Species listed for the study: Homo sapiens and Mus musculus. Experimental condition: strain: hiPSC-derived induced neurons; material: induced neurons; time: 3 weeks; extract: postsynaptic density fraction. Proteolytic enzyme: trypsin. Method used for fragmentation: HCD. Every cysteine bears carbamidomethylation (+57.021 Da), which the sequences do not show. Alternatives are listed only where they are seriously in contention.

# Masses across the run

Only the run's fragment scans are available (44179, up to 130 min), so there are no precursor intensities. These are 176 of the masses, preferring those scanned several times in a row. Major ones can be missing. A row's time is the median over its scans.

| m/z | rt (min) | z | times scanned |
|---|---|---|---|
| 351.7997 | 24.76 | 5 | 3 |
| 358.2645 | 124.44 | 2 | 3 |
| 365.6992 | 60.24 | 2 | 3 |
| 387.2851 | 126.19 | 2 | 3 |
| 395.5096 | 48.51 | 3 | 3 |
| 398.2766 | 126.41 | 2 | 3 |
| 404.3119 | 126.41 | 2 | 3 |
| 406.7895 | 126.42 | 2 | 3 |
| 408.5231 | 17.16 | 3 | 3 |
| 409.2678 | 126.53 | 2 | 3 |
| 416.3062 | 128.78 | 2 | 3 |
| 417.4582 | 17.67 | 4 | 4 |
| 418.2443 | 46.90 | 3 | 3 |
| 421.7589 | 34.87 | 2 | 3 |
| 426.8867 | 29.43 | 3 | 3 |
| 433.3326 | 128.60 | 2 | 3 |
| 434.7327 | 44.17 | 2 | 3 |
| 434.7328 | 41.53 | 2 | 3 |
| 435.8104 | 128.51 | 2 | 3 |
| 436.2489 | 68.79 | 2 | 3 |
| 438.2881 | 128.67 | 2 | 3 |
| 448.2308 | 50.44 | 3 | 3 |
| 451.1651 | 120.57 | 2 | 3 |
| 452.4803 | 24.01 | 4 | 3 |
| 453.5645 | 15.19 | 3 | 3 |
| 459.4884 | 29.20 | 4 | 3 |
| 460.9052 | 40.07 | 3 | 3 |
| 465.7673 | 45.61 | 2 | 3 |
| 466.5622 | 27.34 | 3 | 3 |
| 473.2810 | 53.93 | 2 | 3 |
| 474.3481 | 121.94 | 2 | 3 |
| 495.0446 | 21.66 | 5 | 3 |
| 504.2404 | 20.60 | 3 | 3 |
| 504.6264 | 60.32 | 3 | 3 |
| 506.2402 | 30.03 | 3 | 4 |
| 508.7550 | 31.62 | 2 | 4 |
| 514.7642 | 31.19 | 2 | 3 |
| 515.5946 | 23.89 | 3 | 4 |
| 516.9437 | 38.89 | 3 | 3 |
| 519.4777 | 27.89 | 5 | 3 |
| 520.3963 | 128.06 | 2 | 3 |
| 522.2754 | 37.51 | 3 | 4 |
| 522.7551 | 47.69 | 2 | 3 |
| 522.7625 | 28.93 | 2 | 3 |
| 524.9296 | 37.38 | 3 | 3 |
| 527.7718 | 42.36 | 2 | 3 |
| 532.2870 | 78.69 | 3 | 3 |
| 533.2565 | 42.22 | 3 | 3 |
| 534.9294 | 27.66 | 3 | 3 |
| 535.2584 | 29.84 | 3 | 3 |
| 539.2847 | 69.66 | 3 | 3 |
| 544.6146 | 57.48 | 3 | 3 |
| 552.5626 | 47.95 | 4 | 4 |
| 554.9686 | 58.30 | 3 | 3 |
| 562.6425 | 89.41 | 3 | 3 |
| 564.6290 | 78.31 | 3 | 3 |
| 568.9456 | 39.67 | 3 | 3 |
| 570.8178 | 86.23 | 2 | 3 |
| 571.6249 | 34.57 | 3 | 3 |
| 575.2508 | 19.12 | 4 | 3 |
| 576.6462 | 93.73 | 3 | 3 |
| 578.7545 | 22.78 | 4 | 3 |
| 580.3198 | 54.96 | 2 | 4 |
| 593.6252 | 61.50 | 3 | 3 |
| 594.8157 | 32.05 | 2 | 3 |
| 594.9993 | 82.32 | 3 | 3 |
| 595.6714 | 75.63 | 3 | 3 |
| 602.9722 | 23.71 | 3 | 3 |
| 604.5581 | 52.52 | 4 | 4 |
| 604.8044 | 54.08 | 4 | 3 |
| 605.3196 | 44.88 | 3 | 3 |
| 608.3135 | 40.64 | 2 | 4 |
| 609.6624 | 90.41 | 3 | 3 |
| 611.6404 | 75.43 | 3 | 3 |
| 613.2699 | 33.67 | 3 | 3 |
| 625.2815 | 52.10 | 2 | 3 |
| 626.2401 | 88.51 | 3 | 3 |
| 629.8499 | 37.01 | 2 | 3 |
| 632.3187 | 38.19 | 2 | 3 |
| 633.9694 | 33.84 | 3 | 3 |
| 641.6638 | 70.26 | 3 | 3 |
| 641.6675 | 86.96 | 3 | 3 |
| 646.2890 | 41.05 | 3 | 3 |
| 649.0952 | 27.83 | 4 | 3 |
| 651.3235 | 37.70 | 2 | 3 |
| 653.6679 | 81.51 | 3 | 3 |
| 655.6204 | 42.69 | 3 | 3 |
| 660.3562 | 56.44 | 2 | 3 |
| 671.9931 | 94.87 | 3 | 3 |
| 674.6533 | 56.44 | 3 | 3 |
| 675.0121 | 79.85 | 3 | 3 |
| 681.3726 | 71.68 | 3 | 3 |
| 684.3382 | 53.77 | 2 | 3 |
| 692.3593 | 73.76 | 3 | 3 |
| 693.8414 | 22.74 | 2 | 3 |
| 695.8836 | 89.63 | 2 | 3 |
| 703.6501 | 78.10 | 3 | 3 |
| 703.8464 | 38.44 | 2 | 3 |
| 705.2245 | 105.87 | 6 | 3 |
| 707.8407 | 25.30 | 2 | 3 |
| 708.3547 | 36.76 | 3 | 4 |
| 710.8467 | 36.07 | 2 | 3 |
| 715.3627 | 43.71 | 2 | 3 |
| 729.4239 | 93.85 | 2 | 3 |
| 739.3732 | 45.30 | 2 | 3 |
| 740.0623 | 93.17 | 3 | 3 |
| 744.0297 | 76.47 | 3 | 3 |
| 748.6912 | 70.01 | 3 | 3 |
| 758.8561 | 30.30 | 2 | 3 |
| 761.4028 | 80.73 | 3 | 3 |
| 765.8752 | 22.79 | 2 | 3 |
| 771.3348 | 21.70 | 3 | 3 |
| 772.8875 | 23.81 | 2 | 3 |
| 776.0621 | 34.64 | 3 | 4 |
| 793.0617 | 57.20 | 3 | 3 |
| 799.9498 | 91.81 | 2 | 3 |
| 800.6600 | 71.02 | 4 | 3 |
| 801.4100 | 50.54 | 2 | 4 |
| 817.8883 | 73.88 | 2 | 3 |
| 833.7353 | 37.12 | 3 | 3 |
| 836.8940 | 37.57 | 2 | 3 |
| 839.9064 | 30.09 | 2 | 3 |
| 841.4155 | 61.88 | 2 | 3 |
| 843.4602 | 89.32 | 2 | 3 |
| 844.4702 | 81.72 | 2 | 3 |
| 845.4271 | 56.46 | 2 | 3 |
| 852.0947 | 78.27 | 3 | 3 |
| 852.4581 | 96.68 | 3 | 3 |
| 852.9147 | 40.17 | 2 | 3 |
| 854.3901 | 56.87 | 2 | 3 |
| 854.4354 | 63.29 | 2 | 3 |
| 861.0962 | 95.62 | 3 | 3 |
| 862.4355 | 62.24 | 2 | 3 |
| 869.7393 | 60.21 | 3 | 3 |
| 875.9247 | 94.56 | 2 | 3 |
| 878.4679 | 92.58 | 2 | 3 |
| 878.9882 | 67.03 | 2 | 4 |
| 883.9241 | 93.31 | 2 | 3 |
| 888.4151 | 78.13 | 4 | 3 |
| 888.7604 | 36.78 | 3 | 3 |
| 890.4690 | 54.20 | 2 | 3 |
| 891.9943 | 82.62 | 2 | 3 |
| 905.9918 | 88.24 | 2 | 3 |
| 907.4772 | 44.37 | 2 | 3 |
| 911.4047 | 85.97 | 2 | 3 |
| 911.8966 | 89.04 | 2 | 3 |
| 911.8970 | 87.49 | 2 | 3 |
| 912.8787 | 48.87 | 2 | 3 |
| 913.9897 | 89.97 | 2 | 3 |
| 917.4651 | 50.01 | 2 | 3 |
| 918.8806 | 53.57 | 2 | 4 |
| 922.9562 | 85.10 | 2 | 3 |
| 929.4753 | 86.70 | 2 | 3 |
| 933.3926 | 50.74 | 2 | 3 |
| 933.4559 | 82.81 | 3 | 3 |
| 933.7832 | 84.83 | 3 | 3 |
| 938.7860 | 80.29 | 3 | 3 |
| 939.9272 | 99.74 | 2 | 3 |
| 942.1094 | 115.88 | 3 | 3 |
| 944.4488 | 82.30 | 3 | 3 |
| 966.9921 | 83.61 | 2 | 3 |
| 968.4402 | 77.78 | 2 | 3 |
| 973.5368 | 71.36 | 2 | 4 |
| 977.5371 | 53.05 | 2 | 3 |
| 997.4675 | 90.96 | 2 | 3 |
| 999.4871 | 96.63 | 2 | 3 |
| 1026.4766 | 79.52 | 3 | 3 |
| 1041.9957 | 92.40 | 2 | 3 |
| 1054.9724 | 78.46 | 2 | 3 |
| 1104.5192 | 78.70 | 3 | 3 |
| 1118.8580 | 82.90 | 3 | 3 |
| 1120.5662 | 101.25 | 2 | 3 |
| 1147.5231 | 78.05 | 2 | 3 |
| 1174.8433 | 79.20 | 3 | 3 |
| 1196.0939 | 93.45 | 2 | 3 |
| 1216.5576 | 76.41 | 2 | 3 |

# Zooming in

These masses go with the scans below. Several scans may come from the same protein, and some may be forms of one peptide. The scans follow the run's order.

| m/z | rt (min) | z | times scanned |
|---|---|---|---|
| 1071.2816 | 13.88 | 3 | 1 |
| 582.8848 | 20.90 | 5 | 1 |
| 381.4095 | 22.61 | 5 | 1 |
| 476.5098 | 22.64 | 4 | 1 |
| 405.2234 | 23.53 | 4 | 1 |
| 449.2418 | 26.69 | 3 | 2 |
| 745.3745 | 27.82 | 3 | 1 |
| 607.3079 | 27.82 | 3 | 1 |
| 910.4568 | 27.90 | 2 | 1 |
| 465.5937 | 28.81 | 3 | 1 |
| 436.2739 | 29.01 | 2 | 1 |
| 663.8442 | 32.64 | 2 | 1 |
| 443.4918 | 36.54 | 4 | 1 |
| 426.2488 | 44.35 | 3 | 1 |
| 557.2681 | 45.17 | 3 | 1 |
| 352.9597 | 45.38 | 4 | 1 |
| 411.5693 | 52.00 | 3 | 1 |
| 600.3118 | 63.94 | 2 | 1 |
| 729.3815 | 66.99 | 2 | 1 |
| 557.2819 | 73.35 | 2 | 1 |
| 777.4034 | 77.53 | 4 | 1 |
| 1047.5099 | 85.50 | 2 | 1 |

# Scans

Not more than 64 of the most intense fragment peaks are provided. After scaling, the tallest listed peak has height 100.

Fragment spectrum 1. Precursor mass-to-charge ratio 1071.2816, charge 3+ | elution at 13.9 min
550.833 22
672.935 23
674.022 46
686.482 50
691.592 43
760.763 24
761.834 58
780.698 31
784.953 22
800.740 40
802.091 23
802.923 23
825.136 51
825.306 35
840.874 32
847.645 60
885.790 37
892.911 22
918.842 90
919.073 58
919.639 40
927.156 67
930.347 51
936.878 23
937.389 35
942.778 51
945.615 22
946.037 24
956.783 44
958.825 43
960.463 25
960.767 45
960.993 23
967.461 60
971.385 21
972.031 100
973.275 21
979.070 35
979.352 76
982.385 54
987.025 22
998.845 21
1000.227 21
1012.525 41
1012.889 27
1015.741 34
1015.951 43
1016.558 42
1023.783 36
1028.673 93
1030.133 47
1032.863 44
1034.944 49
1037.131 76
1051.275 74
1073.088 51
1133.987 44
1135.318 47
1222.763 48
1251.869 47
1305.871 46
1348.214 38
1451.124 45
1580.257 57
Leading candidate: no confident match

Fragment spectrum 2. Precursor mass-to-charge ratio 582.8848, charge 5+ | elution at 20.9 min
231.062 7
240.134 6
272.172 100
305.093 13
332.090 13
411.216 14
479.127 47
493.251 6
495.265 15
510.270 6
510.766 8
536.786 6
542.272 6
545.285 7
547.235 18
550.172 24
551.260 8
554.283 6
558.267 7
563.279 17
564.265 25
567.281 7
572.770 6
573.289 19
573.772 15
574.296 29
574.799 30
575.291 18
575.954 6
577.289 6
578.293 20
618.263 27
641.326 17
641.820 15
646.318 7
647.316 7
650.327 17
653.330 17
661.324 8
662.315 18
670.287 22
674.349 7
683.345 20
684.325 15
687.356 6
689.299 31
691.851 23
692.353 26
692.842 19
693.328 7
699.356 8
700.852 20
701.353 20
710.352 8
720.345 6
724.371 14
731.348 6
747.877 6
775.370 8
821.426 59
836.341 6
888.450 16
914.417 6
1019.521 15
Leading candidate: QNHIKPSHSAAQTWCGSPTPASAPNHK isolated at M+1 (0.90)
Matched peaks: y4 495.265, y6 653.330, y7 724.371, y8 821.426, y8²⁺ 411.216, y10 1019.521, y10²⁺ 510.270, y13²⁺ 662.315, y21³⁺ 731.348, b4 493.251, b6³⁺ 240.134, b12²⁺ 650.327, b13²⁺ 700.852, y12-H2O²⁺ 573.289, y12-NH3²⁺ 573.772, b10-NH3²⁺ 542.272, b11-H2O²⁺ 577.289, b12-H2O²⁺ 641.326, b12-NH3²⁺ 641.820, b13-H2O²⁺ 691.851, b13-NH3²⁺ 692.353, int. CGS 305.093, b13²⁺+i 701.353

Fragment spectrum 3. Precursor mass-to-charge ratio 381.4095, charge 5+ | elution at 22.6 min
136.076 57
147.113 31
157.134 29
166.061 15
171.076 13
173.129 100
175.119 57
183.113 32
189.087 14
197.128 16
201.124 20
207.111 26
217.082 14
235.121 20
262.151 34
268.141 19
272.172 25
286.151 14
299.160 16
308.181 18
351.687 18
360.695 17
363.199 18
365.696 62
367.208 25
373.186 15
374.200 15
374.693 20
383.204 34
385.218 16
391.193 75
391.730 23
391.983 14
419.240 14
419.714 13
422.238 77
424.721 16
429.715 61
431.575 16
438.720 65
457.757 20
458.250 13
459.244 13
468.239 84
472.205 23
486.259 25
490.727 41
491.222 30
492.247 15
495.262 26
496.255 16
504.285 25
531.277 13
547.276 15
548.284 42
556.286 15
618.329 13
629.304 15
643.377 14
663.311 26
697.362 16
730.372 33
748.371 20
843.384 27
Leading candidate: ERVEPHQLAIDRPSQK (0.99)
Matched peaks: y1 147.113, y5²⁺ 308.181, y6²⁺ 365.696, y7²⁺ 422.238, y8²⁺ 457.757, y11³⁺ 431.575, b2 286.151, b3 385.218, b6 748.371, b6²⁺ 374.693, b7²⁺ 438.720, b8²⁺ 495.262, b2-H2O 268.141, b3-H2O 367.208, b4-H2O 496.255, b7-H2O²⁺ 429.715, b8-H2O²⁺ 486.259

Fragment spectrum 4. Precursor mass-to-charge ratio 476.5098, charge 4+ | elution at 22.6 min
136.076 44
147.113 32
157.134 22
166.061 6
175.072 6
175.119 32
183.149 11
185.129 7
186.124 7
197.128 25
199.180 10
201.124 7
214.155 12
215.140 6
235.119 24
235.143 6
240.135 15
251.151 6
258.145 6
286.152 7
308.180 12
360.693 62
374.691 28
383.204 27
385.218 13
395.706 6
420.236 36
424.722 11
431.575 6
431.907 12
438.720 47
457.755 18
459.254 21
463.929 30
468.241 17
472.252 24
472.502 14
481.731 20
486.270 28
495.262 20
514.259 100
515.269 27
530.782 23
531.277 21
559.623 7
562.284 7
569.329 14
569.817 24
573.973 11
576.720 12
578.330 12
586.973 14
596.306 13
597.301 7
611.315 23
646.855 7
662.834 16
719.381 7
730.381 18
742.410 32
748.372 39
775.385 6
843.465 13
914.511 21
Same neutral mass as scan 3, in a different charge state and at about the same time. The peaks in common include that scan's b6, b6²⁺, b7²⁺, b8²⁺, y1, y5²⁺, y8²⁺ and y11³⁺.
Leading candidate: ERVEPHQLAIDRPSQK (0.99)
Matched peaks: y1 147.113, y4 459.254, y5²⁺ 308.180, y6 730.381, y7 843.465, y8 914.511, y8²⁺ 457.755, y10²⁺ 578.330, y11²⁺ 646.855, y11³⁺ 431.575, y12³⁺ 463.929, b2 286.152, b3 385.218, b4 514.259, b5 611.315, b6 748.372, b6²⁺ 374.691, b7²⁺ 438.720, b8²⁺ 495.262, b9²⁺ 530.782, y2-NH3 258.145, y10-H2O²⁺ 569.329, y10-NH3²⁺ 569.817, a4 486.270, precursor-NH3⁴⁺ 472.252, int. LA-CO 157.134, int. LA 185.129, int. PH 235.119, precursor-NH3⁴⁺+i 472.502

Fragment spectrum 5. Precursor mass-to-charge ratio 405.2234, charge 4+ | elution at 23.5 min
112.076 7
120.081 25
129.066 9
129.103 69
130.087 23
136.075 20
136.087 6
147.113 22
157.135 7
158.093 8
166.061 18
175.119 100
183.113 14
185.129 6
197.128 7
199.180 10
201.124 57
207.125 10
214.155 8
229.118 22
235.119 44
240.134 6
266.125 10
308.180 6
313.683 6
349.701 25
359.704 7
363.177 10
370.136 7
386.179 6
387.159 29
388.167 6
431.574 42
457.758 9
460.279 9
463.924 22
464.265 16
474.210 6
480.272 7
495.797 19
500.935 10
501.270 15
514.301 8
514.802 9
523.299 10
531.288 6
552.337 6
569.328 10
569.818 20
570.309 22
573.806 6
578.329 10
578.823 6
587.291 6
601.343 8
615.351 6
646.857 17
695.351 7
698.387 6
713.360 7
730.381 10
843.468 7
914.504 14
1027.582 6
Relative to scan 4, this peptide measures about 285.15 Da lighter. Shared peaks include that scan's y6, y7, y8, y8²⁺, y10²⁺, y11²⁺, y11³⁺ and y12³⁺. Moved by the same mass: that scan's b4 to 229.118 (b2 here).
Leading candidate: VEPHQLAIDRPSQK (0.99)
Matched peaks: y1 147.113, y5 615.351, y5²⁺ 308.180, y6 730.381, y7 843.468, y8 914.504, y8²⁺ 457.758, y9 1027.582, y9²⁺ 514.301, y10²⁺ 578.329, y11²⁺ 646.857, y11³⁺ 431.574, y12³⁺ 463.924, b2 229.118, y1-H2O 129.103, y1-NH3 130.087, y6-NH3 713.360, y10-H2O²⁺ 569.328, y10-NH3²⁺ 569.818, a2 201.124, int. PHQ 363.177, y9²⁺+i 514.802

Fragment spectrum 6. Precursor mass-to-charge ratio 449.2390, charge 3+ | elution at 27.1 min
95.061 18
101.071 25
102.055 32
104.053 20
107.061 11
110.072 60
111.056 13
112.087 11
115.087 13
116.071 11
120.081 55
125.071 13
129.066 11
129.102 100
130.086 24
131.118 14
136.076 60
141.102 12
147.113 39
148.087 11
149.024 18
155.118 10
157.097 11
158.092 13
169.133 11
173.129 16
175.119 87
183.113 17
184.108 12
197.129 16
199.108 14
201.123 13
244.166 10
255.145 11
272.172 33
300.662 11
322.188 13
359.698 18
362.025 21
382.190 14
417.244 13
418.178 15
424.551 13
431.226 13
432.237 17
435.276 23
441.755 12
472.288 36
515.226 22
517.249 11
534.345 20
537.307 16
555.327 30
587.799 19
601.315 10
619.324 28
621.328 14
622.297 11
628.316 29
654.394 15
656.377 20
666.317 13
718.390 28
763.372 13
Leading candidate: KCEPIVM(+15.99)TVPR (0.99)
Matched peaks: y1 175.119, y2 272.172, y4 472.288, y5 619.324, y6 718.390, y6²⁺ 359.698, b3 418.178, b4 515.226, b5 628.316, y1-NH3 158.092, y2-NH3 255.145, y5-CH4SO 555.327, y5-H2O 601.315, y6-CH4SO 654.394, E immonium 102.055, M immonium 104.053, R-NH3 immonium 112.087

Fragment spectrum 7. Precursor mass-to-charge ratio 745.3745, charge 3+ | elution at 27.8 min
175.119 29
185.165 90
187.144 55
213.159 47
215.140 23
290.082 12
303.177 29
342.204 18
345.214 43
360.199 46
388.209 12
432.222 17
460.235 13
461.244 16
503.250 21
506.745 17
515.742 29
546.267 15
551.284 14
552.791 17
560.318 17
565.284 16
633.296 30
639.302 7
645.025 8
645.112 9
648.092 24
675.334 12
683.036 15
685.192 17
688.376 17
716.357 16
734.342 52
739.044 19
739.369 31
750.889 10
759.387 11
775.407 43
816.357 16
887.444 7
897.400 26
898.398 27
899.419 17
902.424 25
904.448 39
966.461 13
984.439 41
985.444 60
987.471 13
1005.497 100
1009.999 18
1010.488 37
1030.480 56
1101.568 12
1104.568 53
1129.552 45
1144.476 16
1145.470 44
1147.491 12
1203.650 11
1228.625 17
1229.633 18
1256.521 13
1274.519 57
Leading candidate: TIETRN(+0.98)GEQVVTESQKEQR isolated at M+1 (0.90)
Matched peaks: y1 175.119, y2 303.177, y3 432.222, y4 560.318, y5 688.376, y6 775.407, y6²⁺ 388.209, y7 904.448, y8 1005.497, y8²⁺ 503.250, y9 1104.568, y9²⁺ 552.791, y10 1203.650, y13²⁺ 759.387, y17²⁺ 1009.999, b2 215.140, b6 716.357, b8 902.424, b9 1030.480, b9²⁺ 515.742, b10 1129.552, b10²⁺ 565.284, b11 1228.625, y8-H2O 987.471, b9-H2O²⁺ 506.745, a2 187.144, precursor-H2O³⁺ 739.044, precursor-NH3³⁺ 739.369, b11+i 1229.633

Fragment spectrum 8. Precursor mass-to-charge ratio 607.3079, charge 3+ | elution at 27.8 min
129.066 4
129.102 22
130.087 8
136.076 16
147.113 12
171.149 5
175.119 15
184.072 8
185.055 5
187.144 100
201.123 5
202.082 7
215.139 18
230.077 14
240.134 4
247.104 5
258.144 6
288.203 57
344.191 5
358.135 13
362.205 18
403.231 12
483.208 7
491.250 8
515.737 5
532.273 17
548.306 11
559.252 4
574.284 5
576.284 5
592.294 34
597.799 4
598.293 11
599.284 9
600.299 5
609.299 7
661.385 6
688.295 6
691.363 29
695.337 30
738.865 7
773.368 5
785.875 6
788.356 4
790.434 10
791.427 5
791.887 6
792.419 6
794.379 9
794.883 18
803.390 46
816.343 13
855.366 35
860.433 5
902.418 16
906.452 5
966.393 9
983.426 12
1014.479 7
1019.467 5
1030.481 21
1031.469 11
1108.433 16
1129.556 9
Leading candidate: TIETRN(+0.98)GEQVVTESQK (0.95)
Matched peaks: y1 147.113, y3 362.205, y4 491.250, y5 592.294, y6 691.363, y7 790.434, y13²⁺ 738.865, y14²⁺ 803.390, b2 215.139, b7 773.368, b8 902.418, b9 1030.481, b9²⁺ 515.737, b10 1129.556, y1-H2O 129.102, y1-NH3 130.087, y2-NH3 258.144, y3-H2O 344.191, y5-H2O 574.284, y14-H2O²⁺ 794.379, y14-NH3²⁺ 794.883, a2 187.144, int. VT 201.123

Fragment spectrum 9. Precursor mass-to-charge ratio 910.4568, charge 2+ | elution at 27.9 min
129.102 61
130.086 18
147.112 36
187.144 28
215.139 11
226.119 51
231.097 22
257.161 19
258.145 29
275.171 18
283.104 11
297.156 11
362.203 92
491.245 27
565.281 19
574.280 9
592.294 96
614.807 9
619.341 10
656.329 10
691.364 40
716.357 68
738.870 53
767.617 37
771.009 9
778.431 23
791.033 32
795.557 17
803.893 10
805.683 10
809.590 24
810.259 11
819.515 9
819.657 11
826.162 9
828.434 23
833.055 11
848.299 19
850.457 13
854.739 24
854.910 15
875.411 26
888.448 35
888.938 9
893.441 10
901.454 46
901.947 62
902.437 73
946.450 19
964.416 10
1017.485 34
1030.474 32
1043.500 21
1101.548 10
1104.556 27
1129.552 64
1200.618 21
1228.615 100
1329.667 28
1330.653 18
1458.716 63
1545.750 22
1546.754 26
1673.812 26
The same neutral mass as scan 8, in a different charge state and at about the same time. Recurring here: that scan's b9, b10, y1, y3, y4, y5, y6 and y13²⁺.
Leading candidate: TIETRN(+0.98)GEQVVTESQK (0.99)
Matched peaks: y1 147.112, y2 275.171, y3 362.203, y4 491.245, y5 592.294, y6 691.364, y10 1104.556, y13²⁺ 738.870, b2 215.139, b6 716.357, b8 902.437, b9 1030.474, b10 1129.552, b10²⁺ 565.281, b11 1228.615, b11²⁺ 614.807, b12 1329.667, b13 1458.716, b14 1545.750, b15 1673.812, y1-H2O 129.102, y1-NH3 130.086, y2-H2O 257.161, y2-NH3 258.145, y5-H2O 574.280, b12-H2O²⁺ 656.329, a2 187.144, a10 1101.548, a11 1200.618, precursor-H2O²⁺ 901.454, precursor-NH3²⁺ 901.947, int. ET 231.097, b14+i 1546.754

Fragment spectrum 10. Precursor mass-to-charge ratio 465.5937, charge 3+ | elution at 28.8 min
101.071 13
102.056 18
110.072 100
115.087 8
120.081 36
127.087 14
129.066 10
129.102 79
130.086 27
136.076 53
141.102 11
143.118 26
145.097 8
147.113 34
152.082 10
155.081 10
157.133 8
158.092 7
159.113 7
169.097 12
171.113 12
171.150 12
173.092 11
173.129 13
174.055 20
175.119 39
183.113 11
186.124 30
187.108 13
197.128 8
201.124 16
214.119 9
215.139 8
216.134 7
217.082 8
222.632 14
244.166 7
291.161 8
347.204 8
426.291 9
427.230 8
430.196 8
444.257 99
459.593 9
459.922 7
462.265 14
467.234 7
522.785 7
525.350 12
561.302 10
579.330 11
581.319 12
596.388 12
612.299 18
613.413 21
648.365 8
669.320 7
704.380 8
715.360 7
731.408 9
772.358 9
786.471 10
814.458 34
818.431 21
Leading candidate: RVGIVAW(+31.99)HPTAR (0.90)
Matched peaks: y1 175.119, y3 347.204, y4 444.257, y4²⁺ 222.632, y5 581.319, y5²⁺ 291.161, b5 525.350, b6 596.388, b7 814.458, y1-NH3 158.092, y4-NH3 427.230, y4-NH3²⁺ 214.119, y10-H2O²⁺ 561.302, b2-NH3²⁺ 120.081, precursor-H2O³⁺ 459.593, precursor-NH3³⁺ 459.922, H immonium 110.072

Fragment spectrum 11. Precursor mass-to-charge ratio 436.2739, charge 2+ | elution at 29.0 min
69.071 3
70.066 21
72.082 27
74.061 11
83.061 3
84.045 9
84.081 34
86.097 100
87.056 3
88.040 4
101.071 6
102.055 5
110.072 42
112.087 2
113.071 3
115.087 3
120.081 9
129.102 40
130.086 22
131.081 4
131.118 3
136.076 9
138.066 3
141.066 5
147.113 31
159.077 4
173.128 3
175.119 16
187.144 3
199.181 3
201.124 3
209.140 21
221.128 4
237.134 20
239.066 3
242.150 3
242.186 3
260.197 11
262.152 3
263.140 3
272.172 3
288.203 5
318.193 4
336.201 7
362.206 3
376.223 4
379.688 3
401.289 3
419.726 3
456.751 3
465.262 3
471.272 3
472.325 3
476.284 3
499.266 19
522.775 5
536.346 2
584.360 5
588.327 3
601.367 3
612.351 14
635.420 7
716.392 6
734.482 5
Leading candidate: HVVYILK (0.98)
Matched peaks: y1 147.113, y2 260.197, y4 536.346, y6 734.482, b2 237.134, b3 336.201, b4 499.266, b5 612.351, y1-H2O 129.102, y1-NH3 130.086, y2-H2O 242.186, b3-H2O 318.193, a2 209.140, a4 471.272, int. VY 263.140, int. VVY 362.206, int. VYI 376.223, V immonium 72.082, K-NH3 immonium 84.081, L/I immonium 86.097, H immonium 110.072, Y immonium 136.076

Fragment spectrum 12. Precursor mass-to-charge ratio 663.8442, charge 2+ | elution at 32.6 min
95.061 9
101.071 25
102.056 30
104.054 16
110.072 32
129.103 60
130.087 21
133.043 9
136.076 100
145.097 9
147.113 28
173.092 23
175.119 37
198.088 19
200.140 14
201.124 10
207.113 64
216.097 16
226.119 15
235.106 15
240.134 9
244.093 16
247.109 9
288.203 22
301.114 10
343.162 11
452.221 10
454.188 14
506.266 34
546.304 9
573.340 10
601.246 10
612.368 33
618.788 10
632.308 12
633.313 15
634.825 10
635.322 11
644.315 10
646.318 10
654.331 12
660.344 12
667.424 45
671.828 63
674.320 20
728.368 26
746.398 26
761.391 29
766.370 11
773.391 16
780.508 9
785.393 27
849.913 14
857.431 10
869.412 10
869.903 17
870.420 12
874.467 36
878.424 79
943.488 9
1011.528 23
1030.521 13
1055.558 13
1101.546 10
Leading candidate: GSAVHQLSEELR isolated at M+1 (0.90)
Matched peaks: y1 175.119, y2 288.203, y5 633.313, y6 746.398, y7 874.467, y8 1011.528, y8²⁺ 506.266, y11²⁺ 634.825, b3 216.097, b5 452.221, y7-NH3 857.431, b3-H2O 198.088, precursor-H2O²⁺ 654.331, Q immonium 101.071, E immonium 102.056, H immonium 110.072, y11²⁺+i 635.322

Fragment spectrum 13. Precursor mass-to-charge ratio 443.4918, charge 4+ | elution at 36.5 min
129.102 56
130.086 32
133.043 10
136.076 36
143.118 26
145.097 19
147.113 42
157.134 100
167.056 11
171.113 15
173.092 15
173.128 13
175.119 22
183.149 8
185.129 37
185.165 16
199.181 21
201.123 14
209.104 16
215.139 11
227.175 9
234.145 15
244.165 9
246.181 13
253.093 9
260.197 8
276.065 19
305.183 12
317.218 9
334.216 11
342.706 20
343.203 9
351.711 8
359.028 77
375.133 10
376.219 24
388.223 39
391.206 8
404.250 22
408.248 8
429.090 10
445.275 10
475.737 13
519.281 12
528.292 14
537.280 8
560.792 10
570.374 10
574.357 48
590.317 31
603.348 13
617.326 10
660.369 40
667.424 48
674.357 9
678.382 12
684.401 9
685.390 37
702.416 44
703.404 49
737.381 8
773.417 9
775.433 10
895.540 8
Leading candidate: AHSIQIM(+15.99)KVEEIAASK (0.90)
Matched peaks: y1 147.113, y2 234.145, y3 305.183, y4 376.219, b2 209.104, b5 537.280, y1-H2O 129.102, y1-NH3 130.086, y14-NH3²⁺ 773.417, b4-H2O 391.206
Likely also present: ALIADSGLK (2+), giving b2 185.129, y2 260.197, y3 317.218, y4 404.250, y5 519.281, y6 590.317, y7 703.404

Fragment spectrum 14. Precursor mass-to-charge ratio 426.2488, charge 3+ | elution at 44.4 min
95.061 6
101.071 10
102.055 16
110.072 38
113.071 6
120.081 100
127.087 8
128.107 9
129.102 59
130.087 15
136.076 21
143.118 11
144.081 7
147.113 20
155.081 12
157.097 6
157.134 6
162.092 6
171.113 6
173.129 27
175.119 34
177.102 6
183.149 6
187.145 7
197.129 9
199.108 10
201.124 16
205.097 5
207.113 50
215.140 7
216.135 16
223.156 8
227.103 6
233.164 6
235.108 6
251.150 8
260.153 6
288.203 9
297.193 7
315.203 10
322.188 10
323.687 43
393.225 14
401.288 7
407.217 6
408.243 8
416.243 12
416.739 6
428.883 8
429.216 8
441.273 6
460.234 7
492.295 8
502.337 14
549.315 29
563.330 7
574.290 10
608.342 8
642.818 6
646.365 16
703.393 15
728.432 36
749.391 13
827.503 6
Leading candidate: SFSKVPETLLR (0.99)
Matched peaks: y1 175.119, y2 288.203, y3 401.288, y4 502.337, y6 728.432, y7 827.503, b2 235.108, b6 646.365, b6²⁺ 323.687, a2 207.113, int. SKV-H2O 297.193, int. SKV 315.203, E immonium 102.055, F immonium 120.081
Likely also present: FGPGVAFR (2+), giving b2 205.097, y2 322.188, y3 393.225, y4 492.295, y5 549.315, y7 703.393

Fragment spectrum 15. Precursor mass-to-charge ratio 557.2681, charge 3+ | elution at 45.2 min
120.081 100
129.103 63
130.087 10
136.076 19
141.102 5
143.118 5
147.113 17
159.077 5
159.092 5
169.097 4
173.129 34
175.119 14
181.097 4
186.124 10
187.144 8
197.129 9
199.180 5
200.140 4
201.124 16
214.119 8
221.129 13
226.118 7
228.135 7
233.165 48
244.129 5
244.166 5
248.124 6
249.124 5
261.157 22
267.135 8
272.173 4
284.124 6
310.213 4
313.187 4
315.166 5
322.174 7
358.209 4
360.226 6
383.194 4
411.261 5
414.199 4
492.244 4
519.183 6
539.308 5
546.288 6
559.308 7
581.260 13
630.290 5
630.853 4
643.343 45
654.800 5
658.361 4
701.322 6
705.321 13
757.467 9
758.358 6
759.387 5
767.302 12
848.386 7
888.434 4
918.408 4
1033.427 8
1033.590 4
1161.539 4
Leading candidate: FLTFKDCDPGEVNK (0.99)
Matched peaks: y1 147.113, y3 360.226, y5 546.288, y6 643.343, y6²⁺ 322.174, y7 758.358, y8 918.408, y9 1033.427, y10 1161.539, y10²⁺ 581.260, y11²⁺ 654.800, b2 261.157, b12²⁺ 705.321, y1-H2O 129.103, y1-NH3 130.087, y2-NH3 244.129, a2 233.165, int. VN-CO 186.124, int. VN 214.119, int. TF-CO 221.129, int. TF 249.124, int. PGE 284.124, int. PGEV 383.194, int. TFKD 492.244, F immonium 120.081

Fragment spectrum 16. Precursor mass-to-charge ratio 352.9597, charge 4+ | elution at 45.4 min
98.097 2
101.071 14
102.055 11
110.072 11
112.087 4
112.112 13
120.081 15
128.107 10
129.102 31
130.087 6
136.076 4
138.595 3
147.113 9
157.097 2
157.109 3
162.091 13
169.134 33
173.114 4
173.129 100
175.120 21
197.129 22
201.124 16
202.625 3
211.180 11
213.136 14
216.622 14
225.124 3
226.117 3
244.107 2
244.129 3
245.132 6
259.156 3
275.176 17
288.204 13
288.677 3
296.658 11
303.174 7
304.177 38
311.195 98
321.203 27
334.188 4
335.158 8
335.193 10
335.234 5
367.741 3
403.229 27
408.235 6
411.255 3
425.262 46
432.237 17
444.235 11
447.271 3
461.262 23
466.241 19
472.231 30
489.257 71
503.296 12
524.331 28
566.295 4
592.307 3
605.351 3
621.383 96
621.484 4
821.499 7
Leading candidate: RFQGVSLPVHLR (0.99)
Matched peaks: y1 175.120, y2 288.204, y3 425.262, y3²⁺ 213.136, y4 524.331, y5 621.383, y5²⁺ 311.195, y6²⁺ 367.741, y7 821.499, y7²⁺ 411.255, b2 304.177, b3 432.237, b3²⁺ 216.622, b4 489.257, b4²⁺ 245.132, y1-H2O 157.109, y3-NH3 408.235, b4-NH3 472.231, a4 461.262, int. GV-CO 129.102, int. GV 157.097, int. PV-CO 169.134, int. SL-CO 173.129, int. PV 197.129, int. SL 201.124, int. GVS-H2O 226.117, int. GVS 244.129, int. PVH 334.188, int. LPVH 447.271, Q immonium 101.071, H immonium 110.072, R-NH3 immonium 112.087, F immonium 120.081

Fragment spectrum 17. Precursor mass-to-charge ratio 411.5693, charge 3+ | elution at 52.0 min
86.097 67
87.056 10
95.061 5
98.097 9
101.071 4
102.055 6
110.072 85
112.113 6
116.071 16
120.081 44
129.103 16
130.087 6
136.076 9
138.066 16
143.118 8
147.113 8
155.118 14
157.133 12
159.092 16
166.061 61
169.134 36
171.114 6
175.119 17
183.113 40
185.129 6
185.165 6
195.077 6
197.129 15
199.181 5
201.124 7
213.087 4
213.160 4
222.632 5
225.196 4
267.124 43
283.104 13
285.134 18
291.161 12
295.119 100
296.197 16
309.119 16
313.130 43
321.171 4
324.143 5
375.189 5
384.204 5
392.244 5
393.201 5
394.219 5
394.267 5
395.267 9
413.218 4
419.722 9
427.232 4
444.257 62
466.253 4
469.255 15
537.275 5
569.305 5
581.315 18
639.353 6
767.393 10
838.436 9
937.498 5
Compared with scan 10, this peptide measures about 162.07 Da lighter. The peaks in common include that scan's y1, y4, y4²⁺, y5 and y5²⁺.
Leading candidate: (+26.02)-VGIVAWHPTAR (0.70)
Matched peaks: y1 175.119, y4 444.257, y4²⁺ 222.632, y5 581.315, y5²⁺ 291.161, y6 767.393, y6²⁺ 384.204, y7 838.436, y7²⁺ 419.722, y8 937.498, y8²⁺ 469.255, b2 183.113, b3 296.197, b4 395.267, y4-NH3 427.232, a1 98.097, a2 155.118, int. GI-CO 143.118, int. GI 171.114, int. IV-CO 185.165, int. IV 213.160, L/I immonium 86.097, H immonium 110.072, W immonium 159.092

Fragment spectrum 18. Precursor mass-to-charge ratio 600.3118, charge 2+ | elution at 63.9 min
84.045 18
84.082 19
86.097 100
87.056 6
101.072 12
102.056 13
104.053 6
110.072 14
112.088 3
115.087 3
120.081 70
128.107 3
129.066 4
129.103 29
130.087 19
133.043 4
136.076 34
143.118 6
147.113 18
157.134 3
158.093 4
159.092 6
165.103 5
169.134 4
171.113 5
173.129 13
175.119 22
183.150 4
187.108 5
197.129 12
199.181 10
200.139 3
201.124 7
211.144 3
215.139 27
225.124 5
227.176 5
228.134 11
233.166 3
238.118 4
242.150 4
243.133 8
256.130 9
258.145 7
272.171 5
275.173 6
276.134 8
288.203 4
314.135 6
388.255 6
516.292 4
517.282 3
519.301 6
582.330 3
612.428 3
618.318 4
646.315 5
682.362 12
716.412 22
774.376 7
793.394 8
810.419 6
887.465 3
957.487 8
Leading candidate: ELFQYMLQK (0.99)
Matched peaks: y1 147.113, y2 275.173, y3 388.255, y4 519.301, y5 682.362, y6 810.419, y7 957.487, b2 243.133, y1-H2O 129.103, y1-NH3 130.087, y2-NH3 258.145, y6-NH3 793.394, b2-H2O 225.124, a1 102.056, a2 215.139, int. LQ 242.150, int. FQ 276.134, E-H2O immonium 84.045, K-NH3 immonium 84.082, L/I immonium 86.097, Q immonium 101.072, M immonium 104.053, F immonium 120.081, Y immonium 136.076

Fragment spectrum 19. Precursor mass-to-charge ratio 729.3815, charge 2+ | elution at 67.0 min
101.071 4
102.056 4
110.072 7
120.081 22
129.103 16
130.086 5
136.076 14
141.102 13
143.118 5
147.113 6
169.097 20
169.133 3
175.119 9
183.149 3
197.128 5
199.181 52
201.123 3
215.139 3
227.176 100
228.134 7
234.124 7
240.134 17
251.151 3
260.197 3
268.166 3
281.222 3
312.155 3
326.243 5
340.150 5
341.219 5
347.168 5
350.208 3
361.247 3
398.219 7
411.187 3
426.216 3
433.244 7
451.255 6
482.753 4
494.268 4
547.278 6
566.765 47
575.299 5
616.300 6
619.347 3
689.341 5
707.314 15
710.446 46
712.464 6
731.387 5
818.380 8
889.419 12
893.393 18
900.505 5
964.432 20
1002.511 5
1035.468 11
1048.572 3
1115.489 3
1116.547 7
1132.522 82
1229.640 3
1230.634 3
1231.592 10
Leading candidate: ILVPAAWCTVGRD (0.99)
Matched peaks: y3 347.168, y5 547.278, y6 707.314, y7 893.393, y8 964.432, y9 1035.468, y10 1132.522, y10²⁺ 566.765, y11 1231.592, y11²⁺ 616.300, b2 227.176, b3 326.243, y10-NH3 1115.489, a2 199.181, int. PA-CO 141.102, int. PA 169.097, int. VP-CO 169.133, int. VP 197.128, int. TV 201.123, int. PAA 240.134, int. VPA 268.166, int. PAAW 426.216

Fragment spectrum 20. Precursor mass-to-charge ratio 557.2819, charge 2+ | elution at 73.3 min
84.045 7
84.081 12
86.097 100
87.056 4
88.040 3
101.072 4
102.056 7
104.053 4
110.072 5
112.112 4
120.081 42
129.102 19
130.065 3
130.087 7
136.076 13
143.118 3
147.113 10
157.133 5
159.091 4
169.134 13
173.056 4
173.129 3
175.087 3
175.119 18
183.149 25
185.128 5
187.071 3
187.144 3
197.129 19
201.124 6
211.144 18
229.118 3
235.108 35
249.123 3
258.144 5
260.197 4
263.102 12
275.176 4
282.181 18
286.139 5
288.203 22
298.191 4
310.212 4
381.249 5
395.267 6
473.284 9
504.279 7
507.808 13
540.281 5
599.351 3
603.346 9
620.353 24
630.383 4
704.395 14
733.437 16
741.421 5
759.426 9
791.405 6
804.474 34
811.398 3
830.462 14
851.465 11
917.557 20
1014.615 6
Leading candidate: DFFTVTDLR (0.99)
Matched peaks: y1 175.119, y2 288.203, y4 504.279, y5 603.346, y6 704.395, y7 851.465, b2 263.102, a1 88.040, a2 235.108, L/I immonium 86.097, F immonium 120.081
Likely also present: VPLALFALNR (2+), giving b2 197.129, b3 310.212, b4 381.249, y4 473.284, y5 620.353, y6 733.437, y7 804.474, y8 917.557, y9 1014.615

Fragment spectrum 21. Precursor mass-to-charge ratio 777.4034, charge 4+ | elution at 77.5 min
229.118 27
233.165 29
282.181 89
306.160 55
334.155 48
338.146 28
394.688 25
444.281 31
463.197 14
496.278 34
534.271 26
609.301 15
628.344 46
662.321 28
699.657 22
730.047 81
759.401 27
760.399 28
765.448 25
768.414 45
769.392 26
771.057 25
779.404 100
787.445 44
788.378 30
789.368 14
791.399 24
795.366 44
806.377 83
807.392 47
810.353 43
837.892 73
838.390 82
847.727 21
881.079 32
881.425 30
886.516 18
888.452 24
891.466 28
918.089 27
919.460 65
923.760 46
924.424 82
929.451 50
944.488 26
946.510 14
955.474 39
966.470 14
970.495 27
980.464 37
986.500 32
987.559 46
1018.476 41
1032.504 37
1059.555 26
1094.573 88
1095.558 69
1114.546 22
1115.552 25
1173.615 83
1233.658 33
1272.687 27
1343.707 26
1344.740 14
Leading candidate: (+42.01)-AHSPVQSGLPGMQNLKADPEELFTKLEK (0.90)
Matched peaks: y6 765.448, y10 1233.658, y19²⁺ 1094.573, y19³⁺ 730.047, y24³⁺ 891.466, b3 338.146, b5 534.271, b6 662.321, b8 806.377, b9 919.460, b26³⁺ 944.488, b8-H2O 788.378, b8-H2O²⁺ 394.688

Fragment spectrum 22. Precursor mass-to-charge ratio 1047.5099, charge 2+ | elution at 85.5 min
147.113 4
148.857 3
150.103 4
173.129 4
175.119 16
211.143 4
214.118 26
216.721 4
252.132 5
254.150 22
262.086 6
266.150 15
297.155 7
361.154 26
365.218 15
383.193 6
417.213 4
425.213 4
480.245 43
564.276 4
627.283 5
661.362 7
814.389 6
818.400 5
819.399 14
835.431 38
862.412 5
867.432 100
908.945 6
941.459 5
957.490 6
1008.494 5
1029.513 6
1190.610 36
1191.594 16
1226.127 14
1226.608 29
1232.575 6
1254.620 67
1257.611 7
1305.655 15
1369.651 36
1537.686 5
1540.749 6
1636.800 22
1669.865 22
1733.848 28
Leading candidate: VNM(+15.99)PPAVDPAEFFVLM(+15.99)ER (0.99)
Matched peaks: y1 175.119, y4 564.276, y7 957.490, y10 1254.620, y11 1369.651, y14 1636.800, y15 1733.848, y15²⁺ 867.432, b2 214.118, b3 361.154, b10 1008.494, y11-CH4SO 1305.655, y15-CH4SO 1669.865, y15-CH4SO²⁺ 835.431, b3-CH4SO 297.155, b7-CH4SO 661.362, int. NM(+15.99) 262.086, int. PPA 266.150, int. PPAV 365.218, int. PAVD 383.193, int. PPAVD 480.245

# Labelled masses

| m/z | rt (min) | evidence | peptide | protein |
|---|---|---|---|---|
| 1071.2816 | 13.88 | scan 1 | not assigned | - |
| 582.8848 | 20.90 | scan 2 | QNHIKPSHSAAQTWCGSPTPASAPNHK isolated at M+1 | NECAB2 |
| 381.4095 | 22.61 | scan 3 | ERVEPHQLAIDRPSQK | ATAT1 |
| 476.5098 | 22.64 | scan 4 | ERVEPHQLAIDRPSQK | ATAT1 |
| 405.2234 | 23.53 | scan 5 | VEPHQLAIDRPSQK | ATAT1 |
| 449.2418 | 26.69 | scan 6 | KCEPIVM(+15.99)TVPR | CORO1B |
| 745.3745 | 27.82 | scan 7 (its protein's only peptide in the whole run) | TIETRN(+0.98)GEQVVTESQKEQR isolated at M+1 | PRPH (rests on one peptide) |
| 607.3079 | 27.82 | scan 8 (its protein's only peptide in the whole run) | TIETRN(+0.98)GEQVVTESQK | PRPH (rests on one peptide) |
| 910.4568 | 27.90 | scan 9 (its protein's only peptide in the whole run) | TIETRN(+0.98)GEQVVTESQK | PRPH (rests on one peptide) |
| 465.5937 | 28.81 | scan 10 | RVGIVAW(+31.99)HPTAR | CORO1C |
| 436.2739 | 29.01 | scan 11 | HVVYILK | ATAT1 (or a close relative) |
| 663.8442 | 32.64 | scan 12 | GSAVHQLSEELR isolated at M+1 | - |
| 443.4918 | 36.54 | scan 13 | AHSIQIM(+15.99)KVEEIAASK | RPL18A |
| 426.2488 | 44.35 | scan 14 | SFSKVPETLLR | REM2 |
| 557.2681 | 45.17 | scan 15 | FLTFKDCDPGEVNK | MRPL39 |
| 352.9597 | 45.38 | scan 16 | RFQGVSLPVHLR | MRPL39 |
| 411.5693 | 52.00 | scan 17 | (+26.02)-VGIVAWHPTAR (uncertain) | CORO1C, if the peptide is right |
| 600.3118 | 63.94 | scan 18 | ELFQYMLQK | ATAT1 |
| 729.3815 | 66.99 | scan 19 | ILVPAAWCTVGRD | NECAB2 |
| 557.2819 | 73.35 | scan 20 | DFFTVTDLR | NTNG1 |
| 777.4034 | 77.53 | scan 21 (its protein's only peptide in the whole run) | (+42.01)-AHSPVQSGLPGMQNLKADPEELFTKLEK | Stk24 (rests on one peptide) |
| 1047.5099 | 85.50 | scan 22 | VNM(+15.99)PPAVDPAEFFVLM(+15.99)ER | MRPS26 |

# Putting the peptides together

- Scans 2 and 19: 2 peptides of N-terminal EF-hand calcium-binding protein 2 (NECAB2, Q7Z6G3). These scans cover residues 200-226 and 374-386 of its 386 residues.
- Scans 3, 4, 5, 11 and 18: 4 peptides of Alpha-tubulin N-acetyltransferase 1 (ATAT1, Q5SQI0). These scans cover residues 75-81 and 138-162 of its 421 residues. 1 of the peptides could also come from a close relative.
- Scans 7, 8 and 9: 2 peptides of Isoform 2 of Peripherin (PRPH, P41219-2). These scans cover residues 442-460 of its 471 residues.
- Scans 15 and 16: 2 peptides of Large ribosomal subunit protein mL39 (MRPL39, Q9NYK5). These scans cover residues 127-140 and 296-307 of its 338 residues.